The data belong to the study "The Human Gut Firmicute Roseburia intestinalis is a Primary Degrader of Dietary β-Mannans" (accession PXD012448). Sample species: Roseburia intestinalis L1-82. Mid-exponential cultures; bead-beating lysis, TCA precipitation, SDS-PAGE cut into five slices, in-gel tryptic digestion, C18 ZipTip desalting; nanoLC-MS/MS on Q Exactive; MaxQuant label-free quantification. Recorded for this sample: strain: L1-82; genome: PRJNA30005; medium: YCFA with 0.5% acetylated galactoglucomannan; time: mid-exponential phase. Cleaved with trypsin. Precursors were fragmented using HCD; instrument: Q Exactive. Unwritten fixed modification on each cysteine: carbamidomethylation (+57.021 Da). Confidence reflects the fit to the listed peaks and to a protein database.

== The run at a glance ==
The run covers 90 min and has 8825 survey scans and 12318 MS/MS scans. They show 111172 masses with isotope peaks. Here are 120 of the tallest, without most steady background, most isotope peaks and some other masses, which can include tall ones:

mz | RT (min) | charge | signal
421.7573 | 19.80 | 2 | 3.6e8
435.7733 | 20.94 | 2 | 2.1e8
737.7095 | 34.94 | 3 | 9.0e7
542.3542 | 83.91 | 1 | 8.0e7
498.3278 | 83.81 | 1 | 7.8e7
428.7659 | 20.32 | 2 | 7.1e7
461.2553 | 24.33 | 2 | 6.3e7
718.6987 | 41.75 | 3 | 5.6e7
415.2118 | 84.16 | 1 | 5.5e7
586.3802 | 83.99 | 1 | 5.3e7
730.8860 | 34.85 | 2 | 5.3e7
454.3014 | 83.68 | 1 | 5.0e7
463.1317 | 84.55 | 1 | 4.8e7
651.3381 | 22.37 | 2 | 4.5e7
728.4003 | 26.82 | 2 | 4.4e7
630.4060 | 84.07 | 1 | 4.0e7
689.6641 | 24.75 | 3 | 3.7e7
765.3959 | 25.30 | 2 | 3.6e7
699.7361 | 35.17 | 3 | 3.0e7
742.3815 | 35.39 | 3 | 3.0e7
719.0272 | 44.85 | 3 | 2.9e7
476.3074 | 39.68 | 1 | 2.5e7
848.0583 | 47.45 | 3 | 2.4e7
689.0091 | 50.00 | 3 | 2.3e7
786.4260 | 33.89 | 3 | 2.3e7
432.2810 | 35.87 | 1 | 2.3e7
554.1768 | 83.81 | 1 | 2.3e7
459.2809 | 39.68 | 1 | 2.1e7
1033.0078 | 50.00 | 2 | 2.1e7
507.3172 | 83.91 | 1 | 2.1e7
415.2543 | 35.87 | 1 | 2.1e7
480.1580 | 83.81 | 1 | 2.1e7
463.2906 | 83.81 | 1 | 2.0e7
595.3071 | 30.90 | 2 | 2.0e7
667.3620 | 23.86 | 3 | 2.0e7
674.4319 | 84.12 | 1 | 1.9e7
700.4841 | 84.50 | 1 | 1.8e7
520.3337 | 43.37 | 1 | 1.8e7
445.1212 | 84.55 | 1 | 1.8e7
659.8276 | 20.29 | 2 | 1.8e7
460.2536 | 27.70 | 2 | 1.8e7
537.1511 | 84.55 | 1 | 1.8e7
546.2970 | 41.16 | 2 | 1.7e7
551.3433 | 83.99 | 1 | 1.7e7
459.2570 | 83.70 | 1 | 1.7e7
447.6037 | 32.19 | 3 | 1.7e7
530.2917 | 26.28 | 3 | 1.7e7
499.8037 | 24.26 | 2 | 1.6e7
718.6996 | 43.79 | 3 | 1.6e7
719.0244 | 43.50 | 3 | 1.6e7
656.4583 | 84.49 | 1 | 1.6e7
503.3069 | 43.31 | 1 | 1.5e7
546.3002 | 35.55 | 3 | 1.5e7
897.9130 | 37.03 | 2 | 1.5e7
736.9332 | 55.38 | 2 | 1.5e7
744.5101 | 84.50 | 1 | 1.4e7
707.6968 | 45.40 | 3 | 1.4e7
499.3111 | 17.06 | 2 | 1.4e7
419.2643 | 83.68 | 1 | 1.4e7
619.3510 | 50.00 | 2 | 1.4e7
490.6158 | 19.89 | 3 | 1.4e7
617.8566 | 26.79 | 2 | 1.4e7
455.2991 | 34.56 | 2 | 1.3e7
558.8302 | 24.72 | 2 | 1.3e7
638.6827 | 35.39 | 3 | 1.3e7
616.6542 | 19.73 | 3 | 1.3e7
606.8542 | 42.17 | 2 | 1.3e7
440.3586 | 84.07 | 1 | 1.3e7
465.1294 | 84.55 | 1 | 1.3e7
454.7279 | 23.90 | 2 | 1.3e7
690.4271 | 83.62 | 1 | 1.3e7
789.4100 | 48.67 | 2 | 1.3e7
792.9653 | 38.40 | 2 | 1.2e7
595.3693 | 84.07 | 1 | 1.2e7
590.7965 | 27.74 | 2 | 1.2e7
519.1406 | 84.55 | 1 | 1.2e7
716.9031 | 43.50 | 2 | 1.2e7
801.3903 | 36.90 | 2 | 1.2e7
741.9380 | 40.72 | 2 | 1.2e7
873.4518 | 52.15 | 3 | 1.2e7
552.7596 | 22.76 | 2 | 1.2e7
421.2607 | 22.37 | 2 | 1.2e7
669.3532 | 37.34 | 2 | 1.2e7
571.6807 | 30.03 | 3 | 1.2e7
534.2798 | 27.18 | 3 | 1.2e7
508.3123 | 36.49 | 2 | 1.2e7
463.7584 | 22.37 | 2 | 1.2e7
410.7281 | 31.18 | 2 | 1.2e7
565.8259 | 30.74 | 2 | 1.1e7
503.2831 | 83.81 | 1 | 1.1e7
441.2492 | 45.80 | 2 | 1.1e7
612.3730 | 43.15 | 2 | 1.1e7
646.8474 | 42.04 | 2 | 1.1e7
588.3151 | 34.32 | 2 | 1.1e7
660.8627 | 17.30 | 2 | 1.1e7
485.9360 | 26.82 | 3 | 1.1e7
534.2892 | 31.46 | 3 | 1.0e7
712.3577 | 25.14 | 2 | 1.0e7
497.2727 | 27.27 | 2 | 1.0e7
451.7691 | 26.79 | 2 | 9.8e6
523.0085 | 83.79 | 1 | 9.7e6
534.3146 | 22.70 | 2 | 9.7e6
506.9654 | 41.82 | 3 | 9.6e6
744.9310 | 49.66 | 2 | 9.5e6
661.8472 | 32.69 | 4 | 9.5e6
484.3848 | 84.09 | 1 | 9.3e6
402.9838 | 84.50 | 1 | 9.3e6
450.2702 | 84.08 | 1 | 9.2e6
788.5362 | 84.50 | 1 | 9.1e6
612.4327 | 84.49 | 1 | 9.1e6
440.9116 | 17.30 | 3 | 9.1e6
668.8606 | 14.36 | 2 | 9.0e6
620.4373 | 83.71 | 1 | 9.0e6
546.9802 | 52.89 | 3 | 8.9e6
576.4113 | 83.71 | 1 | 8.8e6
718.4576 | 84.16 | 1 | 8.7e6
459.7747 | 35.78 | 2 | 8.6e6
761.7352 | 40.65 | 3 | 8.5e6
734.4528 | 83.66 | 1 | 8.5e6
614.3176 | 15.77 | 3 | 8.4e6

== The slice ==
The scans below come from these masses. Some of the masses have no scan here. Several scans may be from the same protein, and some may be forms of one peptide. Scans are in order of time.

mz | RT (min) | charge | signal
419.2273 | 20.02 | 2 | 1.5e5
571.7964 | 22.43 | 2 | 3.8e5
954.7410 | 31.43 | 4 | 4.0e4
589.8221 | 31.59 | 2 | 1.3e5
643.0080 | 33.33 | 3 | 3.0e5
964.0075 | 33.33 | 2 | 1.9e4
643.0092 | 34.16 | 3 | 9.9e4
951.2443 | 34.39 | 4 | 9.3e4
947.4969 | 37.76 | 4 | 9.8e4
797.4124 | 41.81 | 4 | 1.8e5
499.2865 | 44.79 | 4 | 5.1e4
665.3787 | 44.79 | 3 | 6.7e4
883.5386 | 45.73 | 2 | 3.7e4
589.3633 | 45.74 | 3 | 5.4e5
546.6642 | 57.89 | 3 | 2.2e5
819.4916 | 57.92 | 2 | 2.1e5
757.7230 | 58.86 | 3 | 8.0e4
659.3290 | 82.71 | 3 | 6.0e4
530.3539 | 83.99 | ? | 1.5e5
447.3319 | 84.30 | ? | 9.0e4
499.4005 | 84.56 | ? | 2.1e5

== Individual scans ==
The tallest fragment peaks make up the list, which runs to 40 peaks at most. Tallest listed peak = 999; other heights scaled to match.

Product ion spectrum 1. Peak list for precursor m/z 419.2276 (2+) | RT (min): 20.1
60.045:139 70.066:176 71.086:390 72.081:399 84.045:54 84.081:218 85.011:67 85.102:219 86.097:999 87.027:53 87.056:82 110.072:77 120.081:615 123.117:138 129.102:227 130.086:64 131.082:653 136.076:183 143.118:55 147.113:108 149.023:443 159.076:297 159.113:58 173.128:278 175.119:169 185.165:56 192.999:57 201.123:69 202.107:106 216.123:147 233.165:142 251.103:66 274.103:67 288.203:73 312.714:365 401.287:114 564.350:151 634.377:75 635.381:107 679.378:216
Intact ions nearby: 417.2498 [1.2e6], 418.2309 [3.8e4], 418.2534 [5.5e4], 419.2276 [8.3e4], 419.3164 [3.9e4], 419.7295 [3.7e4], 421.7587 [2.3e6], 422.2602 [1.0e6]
Annotation:
mz,ion
175.119,y_1 +R
288.203,y_2 +L
401.287,y_3 +I
564.350,y_4 +Y
679.378,y_5 +D
159.076,b_2 +SA
274.103,b_3 +D
60.045,a_1
131.082,a_2
86.097,imm. L/I
136.076,imm. Y
Suggested sequence: SADYILR, 99%
Source protein: Cytidylate kinase (ROSINTL182_06129, C7G8A5)

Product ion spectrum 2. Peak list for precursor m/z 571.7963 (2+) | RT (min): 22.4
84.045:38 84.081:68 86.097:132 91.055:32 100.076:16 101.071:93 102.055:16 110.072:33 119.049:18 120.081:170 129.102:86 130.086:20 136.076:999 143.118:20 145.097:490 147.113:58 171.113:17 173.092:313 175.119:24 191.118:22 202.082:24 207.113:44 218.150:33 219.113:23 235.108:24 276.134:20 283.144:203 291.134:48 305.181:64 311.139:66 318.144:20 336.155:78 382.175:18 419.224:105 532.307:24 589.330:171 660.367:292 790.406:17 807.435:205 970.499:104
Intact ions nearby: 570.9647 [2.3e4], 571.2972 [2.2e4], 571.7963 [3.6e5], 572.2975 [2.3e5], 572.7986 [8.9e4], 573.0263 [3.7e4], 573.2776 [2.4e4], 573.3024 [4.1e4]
Annotation:
mz,ion
147.113,y_1 +K
218.150,y_2 +A
305.181,y_3 +S
419.224,y_4 +N
532.307,y_5 +I
589.330,y_6 +G
660.367,y_7 +A
807.435,y_8 +F
970.499,y_9 +Y
173.092,b_2 +TA
336.155,b_3 +Y
129.102,y_1-H2O
130.086,y_1-NH3
790.406,y_8-NH3
318.144,b_3-H2O
145.097,a_2
143.118,internal GI-CO
171.113,internal GI
191.118,internal FA-CO
202.082,internal NS
207.113,internal AY-CO
219.113,internal FA
235.108,internal AY
276.134,internal FAG
283.144,internal YF-CO
311.139,internal YF
382.175,internal AYF
84.081,imm. K-NH3
86.097,imm. L/I
120.081,imm. F
136.076,imm. Y
Suggested sequence: TAYFAGINSAK, 99%
Source protein: 3-hydroxyacyl-[acyl-carrier-protein] dehydratase (fabZ, C7G5K8)

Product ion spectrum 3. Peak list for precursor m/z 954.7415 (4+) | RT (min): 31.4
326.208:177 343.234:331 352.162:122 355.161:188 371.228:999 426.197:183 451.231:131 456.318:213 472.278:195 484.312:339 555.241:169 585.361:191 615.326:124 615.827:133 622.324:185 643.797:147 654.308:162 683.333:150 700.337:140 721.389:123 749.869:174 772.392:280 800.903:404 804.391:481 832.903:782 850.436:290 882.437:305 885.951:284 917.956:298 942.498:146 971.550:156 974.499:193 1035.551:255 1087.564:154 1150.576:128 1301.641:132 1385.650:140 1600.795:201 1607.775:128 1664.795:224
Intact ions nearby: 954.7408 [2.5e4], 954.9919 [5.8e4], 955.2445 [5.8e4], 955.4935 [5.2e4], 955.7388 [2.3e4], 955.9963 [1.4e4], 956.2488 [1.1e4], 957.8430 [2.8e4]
Annotation:
mz,ion
622.324,y_5
721.389,y_6 +V
850.436,y_7 +E
1035.551,y_9 +GK
1150.576,y_10 +D
1607.775,y_15
804.391,y_15++
1664.795,y_16 +G
832.903,y_16++
882.437,y_17++ +V
917.956,y_18++ +A
974.499,y_19++ +I
371.228,b_4
484.312,b_5 +L
585.361,b_6 +T
1087.564,b_11
971.550,y_9-CH4SO
772.392,y_15-CH4SO++
1600.795,y_16-CH4SO
800.903,y_16-CH4SO++
885.951,y_18-CH4SO++
942.498,y_19-CH4SO++
343.234,a_4
456.318,a_5
355.161,internal PQE
426.197,internal PQEA
555.241,internal PQEAE
654.308,internal PQEAEV
Suggested sequence: SGIILTSSAQEKPQEAEVIAVGPGGM(ox)VDGKEVTM(ox)QVK, 90%
Source protein: Co-chaperonin GroES (groS, C7GCT7)

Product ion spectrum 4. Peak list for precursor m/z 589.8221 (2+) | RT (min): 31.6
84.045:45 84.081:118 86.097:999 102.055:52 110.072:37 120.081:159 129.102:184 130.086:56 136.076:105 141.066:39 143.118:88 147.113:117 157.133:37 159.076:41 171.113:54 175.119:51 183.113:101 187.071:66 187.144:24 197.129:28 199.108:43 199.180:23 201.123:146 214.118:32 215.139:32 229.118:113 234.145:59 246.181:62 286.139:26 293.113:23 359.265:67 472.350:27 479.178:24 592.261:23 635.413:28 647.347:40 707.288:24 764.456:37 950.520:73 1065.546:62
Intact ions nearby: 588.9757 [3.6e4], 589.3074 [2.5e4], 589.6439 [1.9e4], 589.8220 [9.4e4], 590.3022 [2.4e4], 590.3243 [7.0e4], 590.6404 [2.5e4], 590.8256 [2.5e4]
Annotation:
mz,ion
147.113,y_1 +K
246.181,y_2 +V
359.265,y_3 +I
472.350,y_4 +I
635.413,y_5 +Y
764.456,y_6 +E
950.520,y_8 +GE
1065.546,y_9 +D
229.118,b_2 +LD
286.139,b_3 +G
707.288,b_6 +EEY
129.102,y_1-H2O
130.086,y_1-NH3
201.123,a_2
159.076,internal GE-CO
187.071,internal GE
293.113,internal EY
479.178,internal GEEY
84.045,imm. E-H2O
84.081,imm. K-NH3
86.097,imm. L/I
102.055,imm. E
136.076,imm. Y
Suggested sequence: LDGEEYIIVK, 99%
Source protein: Co-chaperonin GroES (groS, C7GCT7)

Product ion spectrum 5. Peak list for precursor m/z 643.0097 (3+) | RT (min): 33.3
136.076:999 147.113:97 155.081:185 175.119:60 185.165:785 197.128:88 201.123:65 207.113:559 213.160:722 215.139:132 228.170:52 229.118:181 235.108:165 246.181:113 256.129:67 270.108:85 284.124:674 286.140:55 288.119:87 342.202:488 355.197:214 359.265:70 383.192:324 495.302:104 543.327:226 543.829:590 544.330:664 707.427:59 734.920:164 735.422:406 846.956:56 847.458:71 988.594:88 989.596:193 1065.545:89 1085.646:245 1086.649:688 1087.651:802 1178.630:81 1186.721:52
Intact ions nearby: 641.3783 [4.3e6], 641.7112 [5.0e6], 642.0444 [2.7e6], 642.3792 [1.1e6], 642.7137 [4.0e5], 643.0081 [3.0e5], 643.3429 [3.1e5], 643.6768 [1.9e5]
Compared with scan 4, this peptide measures about 748.38 Da heavier. Recurring here: scan 4's y_1, y_2, y_3 and y_9.
Annotation:
mz,ion
147.113,y_1 +K
246.181,y_2 +V
359.265,y_3 +I
1065.545,y_9
1178.630,y_10 +L
846.956,y_15++
235.108,b_2 +YA
228.170,y_2-H2O
207.113,a_2
270.108,internal GTE-H2O
286.140,internal LDG
288.119,internal GTE
136.076,imm. Y
847.458,y_15++ iso1
Suggested sequence: YAGTEVKLDGEEYIIVK, 90%
Source protein: Co-chaperonin GroES (groS, C7GCT7)

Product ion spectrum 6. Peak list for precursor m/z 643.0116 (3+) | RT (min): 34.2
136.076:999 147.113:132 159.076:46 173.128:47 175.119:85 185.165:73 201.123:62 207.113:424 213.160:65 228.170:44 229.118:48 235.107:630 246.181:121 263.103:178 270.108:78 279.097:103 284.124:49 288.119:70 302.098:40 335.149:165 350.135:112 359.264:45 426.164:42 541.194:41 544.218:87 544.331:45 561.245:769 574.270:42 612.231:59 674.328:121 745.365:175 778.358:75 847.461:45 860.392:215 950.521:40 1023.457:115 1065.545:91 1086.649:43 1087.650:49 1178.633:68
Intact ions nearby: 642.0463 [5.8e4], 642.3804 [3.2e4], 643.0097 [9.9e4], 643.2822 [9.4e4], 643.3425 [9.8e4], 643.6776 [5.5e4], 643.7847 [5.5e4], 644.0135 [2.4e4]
The same precursor as scan 5. Shared peaks include scan 5's b_2, y_1, y_2, y_3, y_9 and y_10.
Annotation:
mz,ion
147.113,y_1 +K
246.181,y_2 +V
359.264,y_3 +I
950.521,y_8
1065.545,y_9 +D
1178.633,y_10 +L
235.107,b_2 +YA
228.170,y_2-H2O
207.113,a_2
159.076,internal GT
185.165,internal IV-CO
201.123,internal EV-CO
213.160,internal IV
229.118,internal EV
270.108,internal GTE-H2O
288.119,internal GTE
302.098,internal DGE
136.076,imm. Y
Suggested sequence: YAGTEVKLDGEEYIIVK, 90%
Source protein: Co-chaperonin GroES (groS, C7GCT7)

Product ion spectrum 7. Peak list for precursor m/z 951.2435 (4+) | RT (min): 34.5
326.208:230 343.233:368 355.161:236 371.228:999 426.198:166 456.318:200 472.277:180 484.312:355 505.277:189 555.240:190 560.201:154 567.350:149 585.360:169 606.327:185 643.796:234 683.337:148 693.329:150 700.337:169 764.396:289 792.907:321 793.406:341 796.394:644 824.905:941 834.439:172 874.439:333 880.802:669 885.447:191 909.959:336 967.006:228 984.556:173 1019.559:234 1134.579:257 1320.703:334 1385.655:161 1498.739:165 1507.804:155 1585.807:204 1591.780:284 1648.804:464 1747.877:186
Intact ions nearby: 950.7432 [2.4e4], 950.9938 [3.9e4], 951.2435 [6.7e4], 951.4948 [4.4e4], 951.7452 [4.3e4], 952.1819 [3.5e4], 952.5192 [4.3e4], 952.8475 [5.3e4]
Annotation:
mz,ion
505.277,y_4
606.327,y_5 +T
834.439,y_7 +EV
1019.559,y_9 +GK
1134.579,y_10 +D
1591.780,y_15
796.394,y_15++
1648.804,y_16 +G
824.905,y_16++
1747.877,y_17 +V
874.439,y_17++
909.959,y_18++ +A
371.228,b_4
484.312,b_5 +L
585.360,b_6 +T
885.447,b_17++
764.396,y_15-CH4SO++
792.907,y_16-CH4SO++
567.350,b_6-H2O
343.233,a_4
456.318,a_5
355.161,internal PQE
426.198,internal PQEA
555.240,internal PQEAE
793.406,y_16-CH4SO++ iso1
Suggested sequence: SGIILTSSAQEKPQEAEVIAVGPGGM(ox)VDGKEVTMQVK with an M+2 precursor, 85%
Source protein: Co-chaperonin GroES (groS, C7GCT7)

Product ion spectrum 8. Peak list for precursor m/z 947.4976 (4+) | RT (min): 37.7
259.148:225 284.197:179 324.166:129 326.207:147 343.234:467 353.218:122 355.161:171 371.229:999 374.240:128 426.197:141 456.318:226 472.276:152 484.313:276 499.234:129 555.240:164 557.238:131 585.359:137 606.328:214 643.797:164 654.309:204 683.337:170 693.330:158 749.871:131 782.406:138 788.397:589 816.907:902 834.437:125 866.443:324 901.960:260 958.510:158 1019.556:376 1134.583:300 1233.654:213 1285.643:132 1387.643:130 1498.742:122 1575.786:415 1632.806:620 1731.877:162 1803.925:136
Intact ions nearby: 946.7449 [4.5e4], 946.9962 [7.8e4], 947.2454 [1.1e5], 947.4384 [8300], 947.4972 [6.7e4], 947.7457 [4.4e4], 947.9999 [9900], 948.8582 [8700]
Annotation:
mz,ion
374.240,y_3 +QVK
606.328,y_5 +TM
834.437,y_7 +EV
1019.556,y_9 +GK
1134.583,y_10 +D
1233.654,y_11 +V
1575.786,y_15
788.397,y_15++
1632.806,y_16 +G
816.907,y_16++
1731.877,y_17 +V
866.443,y_17++
901.960,y_18++ +A
371.229,b_4
484.313,b_5 +L
585.359,b_6 +T
353.218,b_4-H2O
343.234,a_4
456.318,a_5
284.197,internal GII
355.161,internal PQE
426.197,internal PQEA
555.240,internal PQEAE
557.238,internal PGGMVD
654.309,internal PQEAEV
Suggested sequence: SGIILTSSAQEKPQEAEVIAVGPGGMVDGKEVTMQVK with an M+3 precursor, 75%; SGIILTSSAQEKPQ(deam)EAEVIAVGPGGMVDGKEVTMQVK with an M+2 precursor, 10%; SGIILTSSAQ(deam)EKPQEAEVIAVGPGGMVDGKEVTMQVK with an M+2 precursor, 5%
Source protein: Co-chaperonin GroES (groS, C7GCT7)

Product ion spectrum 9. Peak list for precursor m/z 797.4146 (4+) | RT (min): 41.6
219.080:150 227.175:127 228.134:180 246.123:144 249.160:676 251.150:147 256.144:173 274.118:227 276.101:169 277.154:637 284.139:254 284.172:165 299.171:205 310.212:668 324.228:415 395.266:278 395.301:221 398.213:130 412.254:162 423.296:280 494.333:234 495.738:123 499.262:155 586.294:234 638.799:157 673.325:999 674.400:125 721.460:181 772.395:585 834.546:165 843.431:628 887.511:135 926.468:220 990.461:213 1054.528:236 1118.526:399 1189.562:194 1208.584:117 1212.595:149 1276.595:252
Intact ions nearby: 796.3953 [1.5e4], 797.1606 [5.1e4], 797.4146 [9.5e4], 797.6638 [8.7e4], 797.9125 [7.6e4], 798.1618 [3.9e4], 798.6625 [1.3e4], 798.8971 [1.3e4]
Annotation: no assignments
Suggested sequence: unknown
Some peaks fit a peptide that may have been co-isolated: VPIIAGGLITDKEDVM(ox)GALSAGAM(ox)AVSSTNHK (4+, m/z 797.16): y_2 284.172, b_3 310.212, y_3 398.213, b_4 423.296, b_5 494.333, y_4 499.262, y_5 586.294, y_6 673.325, b_8 721.460, y_7 772.395, b_9 834.546, y_8 843.431, y_9 990.461, y_11 1118.526, y_12 1189.562, y_13 1276.595

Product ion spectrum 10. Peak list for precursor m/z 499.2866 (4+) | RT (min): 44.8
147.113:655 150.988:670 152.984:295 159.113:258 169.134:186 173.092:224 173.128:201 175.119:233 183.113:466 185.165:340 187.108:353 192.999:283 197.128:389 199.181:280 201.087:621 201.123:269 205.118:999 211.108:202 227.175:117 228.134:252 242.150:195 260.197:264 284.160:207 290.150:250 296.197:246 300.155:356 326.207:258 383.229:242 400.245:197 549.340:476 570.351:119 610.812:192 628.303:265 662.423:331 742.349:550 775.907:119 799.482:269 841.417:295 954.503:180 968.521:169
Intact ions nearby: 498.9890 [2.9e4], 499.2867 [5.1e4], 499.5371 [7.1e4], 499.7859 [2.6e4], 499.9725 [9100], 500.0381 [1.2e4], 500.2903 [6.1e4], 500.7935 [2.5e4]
Annotation:
mz,ion
147.113,y_1 +K
260.197,y_2 +I
549.340,y_5 +FAA
662.423,y_6 +I
799.482,y_7 +H
400.245,y_7++
570.351,y_10++ +VIQ
228.134,b_2 +LN
954.503,b_8
211.108,b_2-NH3
290.150,internal FAA
Suggested sequence: LNLRNEDVIQHIFAAIK, 99%
Source protein: Alpha amylase, catalytic domain protein (RIL182_03204, C7G758)

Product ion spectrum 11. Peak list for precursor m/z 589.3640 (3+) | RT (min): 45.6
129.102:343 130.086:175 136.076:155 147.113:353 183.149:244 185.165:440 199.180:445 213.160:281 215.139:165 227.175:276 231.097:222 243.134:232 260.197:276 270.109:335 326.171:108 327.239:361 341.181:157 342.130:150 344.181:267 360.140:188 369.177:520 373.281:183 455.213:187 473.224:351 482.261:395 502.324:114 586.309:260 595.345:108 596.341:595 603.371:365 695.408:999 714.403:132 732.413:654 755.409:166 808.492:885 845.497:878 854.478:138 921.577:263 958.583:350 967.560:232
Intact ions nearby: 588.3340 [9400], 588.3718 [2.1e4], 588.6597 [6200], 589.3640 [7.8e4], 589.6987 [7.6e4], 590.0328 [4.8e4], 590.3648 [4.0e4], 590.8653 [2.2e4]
Annotation:
mz,ion
147.113,y_1 +K
260.197,y_2 +I
373.281,y_3 +I
502.324,y_4 +E
603.371,y_5 +T
732.413,y_6 +E
845.497,y_7 +L
958.583,y_8 +I
327.239,b_3 +KVV
596.341,b_6 +PGD
695.408,b_7 +V
808.492,b_8 +L
921.577,b_9 +I
129.102,y_1-H2O
130.086,y_1-NH3
714.403,y_6-H2O
185.165,internal VL-CO
199.180,internal LI-CO
213.160,internal VL
215.139,internal LE-CO
227.175,internal LI
231.097,internal ET
243.134,internal LE
270.109,internal PGD
326.171,internal LET-H2O
342.130,internal ETE-H2O
344.181,internal LET
360.140,internal ETE
369.177,internal VPGD
473.224,internal LETE
482.261,internal PGDVL
595.345,internal PGDVLI
Suggested sequence: KVVPGDVLILETEIIK, 99%
Source protein: 3-hydroxyacyl-[acyl-carrier-protein] dehydratase (fabZ, C7G5K8)

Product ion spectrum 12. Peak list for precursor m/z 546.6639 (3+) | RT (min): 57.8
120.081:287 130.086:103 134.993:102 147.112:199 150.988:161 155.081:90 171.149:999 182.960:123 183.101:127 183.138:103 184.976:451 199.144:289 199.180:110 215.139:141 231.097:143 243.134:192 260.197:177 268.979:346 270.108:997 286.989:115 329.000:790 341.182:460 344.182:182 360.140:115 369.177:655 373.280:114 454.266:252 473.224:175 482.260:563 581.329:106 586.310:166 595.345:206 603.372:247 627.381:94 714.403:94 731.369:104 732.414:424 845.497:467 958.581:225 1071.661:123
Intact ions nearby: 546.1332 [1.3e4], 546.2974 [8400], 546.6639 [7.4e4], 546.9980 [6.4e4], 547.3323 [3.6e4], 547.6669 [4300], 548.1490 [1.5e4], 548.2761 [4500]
Compared with scan 11, this peptide measures about 128.10 Da lighter. Recurring here: scan 11's y_1, y_2, y_3, y_5, y_6, y_7 and y_8. Shifted by that mass: that scan's b_3 to 199.144 (b_2 here).
Annotation:
mz,ion
147.112,y_1 +K
260.197,y_2 +I
373.280,y_3 +I
603.372,y_5 +TE
732.414,y_6 +E
845.497,y_7 +L
958.581,y_8 +I
1071.661,y_9 +L
199.144,b_2 +VV
130.086,y_1-NH3
714.403,y_6-H2O
171.149,a_2
270.108,internal PGD
344.182,internal LET
360.140,internal ETE
369.177,internal VPGD
473.224,internal LETE
482.260,internal PGDVL
595.345,internal PGDVLI
Suggested sequence: VVPGDVLILETEIIK, 99%
Source protein: 3-hydroxyacyl-[acyl-carrier-protein] dehydratase (fabZ, C7G5K8)

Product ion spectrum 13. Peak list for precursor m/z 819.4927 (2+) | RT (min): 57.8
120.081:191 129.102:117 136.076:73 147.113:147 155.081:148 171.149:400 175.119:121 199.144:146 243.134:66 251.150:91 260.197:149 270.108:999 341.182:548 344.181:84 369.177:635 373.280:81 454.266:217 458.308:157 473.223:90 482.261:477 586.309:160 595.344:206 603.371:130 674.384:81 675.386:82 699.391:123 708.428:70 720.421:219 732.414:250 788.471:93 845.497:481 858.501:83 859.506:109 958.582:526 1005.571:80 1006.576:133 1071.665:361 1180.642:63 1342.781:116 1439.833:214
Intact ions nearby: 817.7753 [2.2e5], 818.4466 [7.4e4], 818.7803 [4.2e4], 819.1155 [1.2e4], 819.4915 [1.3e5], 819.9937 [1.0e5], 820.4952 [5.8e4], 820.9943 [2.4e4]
The same neutral mass as scan 12, at another charge and at about the same time. The peaks in common include that scan's y_1, y_2, y_3, y_5, y_6, y_7, y_8 and y_9.
Annotation:
mz,ion
147.113,y_1 +K
260.197,y_2 +I
373.280,y_3 +I
603.371,y_5 +TE
732.414,y_6 +E
845.497,y_7 +L
958.582,y_8 +I
1071.665,y_9 +L
1342.781,y_12 +GDV
1439.833,y_13 +P
720.421,y_13++
199.144,b_2 +VV
129.102,y_1-H2O
171.149,a_2
270.108,internal PGD
344.181,internal LET
369.177,internal VPGD
473.223,internal LETE
482.261,internal PGDVL
595.344,internal PGDVLI
Suggested sequence: VVPGDVLILETEIIK, 99%
Source protein: 3-hydroxyacyl-[acyl-carrier-protein] dehydratase (fabZ, C7G5K8)

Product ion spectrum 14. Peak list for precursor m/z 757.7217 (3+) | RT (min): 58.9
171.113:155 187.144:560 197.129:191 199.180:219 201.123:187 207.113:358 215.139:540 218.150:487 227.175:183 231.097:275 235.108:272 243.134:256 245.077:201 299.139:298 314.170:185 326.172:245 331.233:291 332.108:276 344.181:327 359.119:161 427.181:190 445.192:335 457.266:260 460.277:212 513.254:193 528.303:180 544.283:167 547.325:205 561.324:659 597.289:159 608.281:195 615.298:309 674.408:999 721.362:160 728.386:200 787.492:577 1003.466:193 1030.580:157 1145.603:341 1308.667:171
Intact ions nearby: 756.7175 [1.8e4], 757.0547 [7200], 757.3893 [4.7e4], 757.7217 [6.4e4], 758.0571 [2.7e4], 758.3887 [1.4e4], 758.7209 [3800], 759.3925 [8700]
Annotation:
mz,ion
218.150,y_2 +AK
331.233,y_3 +I
460.277,y_4 +E
561.324,y_5 +T
674.408,y_6 +I
787.492,y_7 +I
1030.580,y_9 +NE
1145.603,y_10 +D
1308.667,y_11 +Y
201.123,b_2 +LS
445.192,b_4 +DE
615.298,b_6 +LG
728.386,b_7 +I
427.181,b_4-H2O
597.289,b_6-H2O
171.113,internal LG
187.144,internal IT-CO
197.129,internal IT-H2O
199.180,internal II-CO
207.113,internal AY-CO
215.139,internal IT
227.175,internal II
231.097,internal TE
235.108,internal AY
243.134,internal EL
245.077,internal DE
314.170,internal EIA
326.172,internal ITE-H2O
332.108,internal SDE
344.181,internal ITE
359.119,internal DNE
457.266,internal EIIT
Suggested sequence: LSDELGIAYYDNEIITEIAK with an M+1 precursor, 99%
Source protein: Cytidylate kinase (ROSINTL182_06129, C7G8A5)

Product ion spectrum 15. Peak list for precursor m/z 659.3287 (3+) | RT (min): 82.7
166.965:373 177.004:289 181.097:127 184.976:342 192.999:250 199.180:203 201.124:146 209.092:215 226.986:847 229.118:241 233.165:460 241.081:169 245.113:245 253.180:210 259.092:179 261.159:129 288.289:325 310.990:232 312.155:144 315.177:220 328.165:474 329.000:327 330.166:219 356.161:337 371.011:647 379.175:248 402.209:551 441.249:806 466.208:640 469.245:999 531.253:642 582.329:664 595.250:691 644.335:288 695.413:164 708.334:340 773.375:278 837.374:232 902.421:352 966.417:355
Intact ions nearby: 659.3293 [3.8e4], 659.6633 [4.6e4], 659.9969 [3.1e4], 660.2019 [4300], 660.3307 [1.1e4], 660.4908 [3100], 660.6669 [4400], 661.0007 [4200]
Annotation:
mz,ion
379.175,y_3 +GM(ox)R
466.208,y_4 +S
595.250,y_5 +E
708.334,y_6 +L
837.374,y_7 +E
966.417,y_8 +E
209.092,b_2 +(pyro)-QP
356.161,b_3 +F
469.245,b_4 +L
582.329,b_5 +L
695.413,b_6 +I
315.177,y_3-CH4SO
402.209,y_4-CH4SO
531.253,y_5-CH4SO
644.335,y_6-CH4SO
773.375,y_7-CH4SO
902.421,y_8-CH4SO
181.097,a_2
328.165,a_3
441.249,a_4
312.155,internal IDT-H2O
330.166,internal IDT
Suggested sequence: (pyro)-QPFLLIDTVEELESGM(ox)R, 99%
Source protein: 3-hydroxyacyl-[acyl-carrier-protein] dehydratase (fabZ, C7G5K8)

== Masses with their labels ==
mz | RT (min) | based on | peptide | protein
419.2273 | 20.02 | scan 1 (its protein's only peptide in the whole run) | SADYILR | Cytidylate kinase (C7G8A5) (rests on one peptide)
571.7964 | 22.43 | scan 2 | TAYFAGINSAK | fabZ
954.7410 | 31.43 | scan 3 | SGIILTSSAQEKPQEAEVIAVGPGGM(ox)VDGKEVTM(ox)QVK | groS
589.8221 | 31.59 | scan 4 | LDGEEYIIVK | groS
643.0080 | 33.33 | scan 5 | YAGTEVKLDGEEYIIVK | groS
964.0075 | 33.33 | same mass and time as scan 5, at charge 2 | YAGTEVKLDGEEYIIVK | groS
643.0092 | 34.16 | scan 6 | YAGTEVKLDGEEYIIVK | groS
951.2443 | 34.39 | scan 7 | SGIILTSSAQEKPQEAEVIAVGPGGM(ox)VDGKEVTMQVK with an M+2 precursor | groS
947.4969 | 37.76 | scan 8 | SGIILTSSAQEKPQEAEVIAVGPGGMVDGKEVTMQVK with an M+3 precursor (uncertain) | groS
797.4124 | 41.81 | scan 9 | unknown | -
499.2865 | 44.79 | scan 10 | LNLRNEDVIQHIFAAIK | Alpha amylase, catalytic domain protein (C7G758)
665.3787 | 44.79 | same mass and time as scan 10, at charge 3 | LNLRNEDVIQHIFAAIK | Alpha amylase, catalytic domain protein (C7G758)
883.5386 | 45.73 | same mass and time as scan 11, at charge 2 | KVVPGDVLILETEIIK | fabZ
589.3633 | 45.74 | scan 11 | KVVPGDVLILETEIIK | fabZ
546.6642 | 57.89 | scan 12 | VVPGDVLILETEIIK | fabZ
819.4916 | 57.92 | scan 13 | VVPGDVLILETEIIK | fabZ
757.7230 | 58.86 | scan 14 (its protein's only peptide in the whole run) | LSDELGIAYYDNEIITEIAK with an M+1 precursor | Cytidylate kinase (C7G8A5) (rests on one peptide)
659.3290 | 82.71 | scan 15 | (pyro)-QPFLLIDTVEELESGM(ox)R | fabZ
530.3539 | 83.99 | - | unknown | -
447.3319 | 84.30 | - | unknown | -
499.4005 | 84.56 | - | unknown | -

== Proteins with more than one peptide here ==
- Scans 1 and 14: 2 peptides of Cytidylate kinase (ROSINTL182_06129, C7G8A5). These scans cover residues 30-49 and 115-121 of its 208 residues.
- Scans 2, 11, 12, 13 and 15: 4 peptides of 3-hydroxyacyl-[acyl-carrier-protein] dehydratase (fabZ, C7G5K8). These scans cover residues 38-54, 105-115 and 119-134 of its 163 residues.
- Scans 3, 4, 5, 6, 7 and 8: 3 peptides of Co-chaperonin GroES (groS, C7GCT7). These scans cover residues 23-59 and 69-85 of its 94 residues.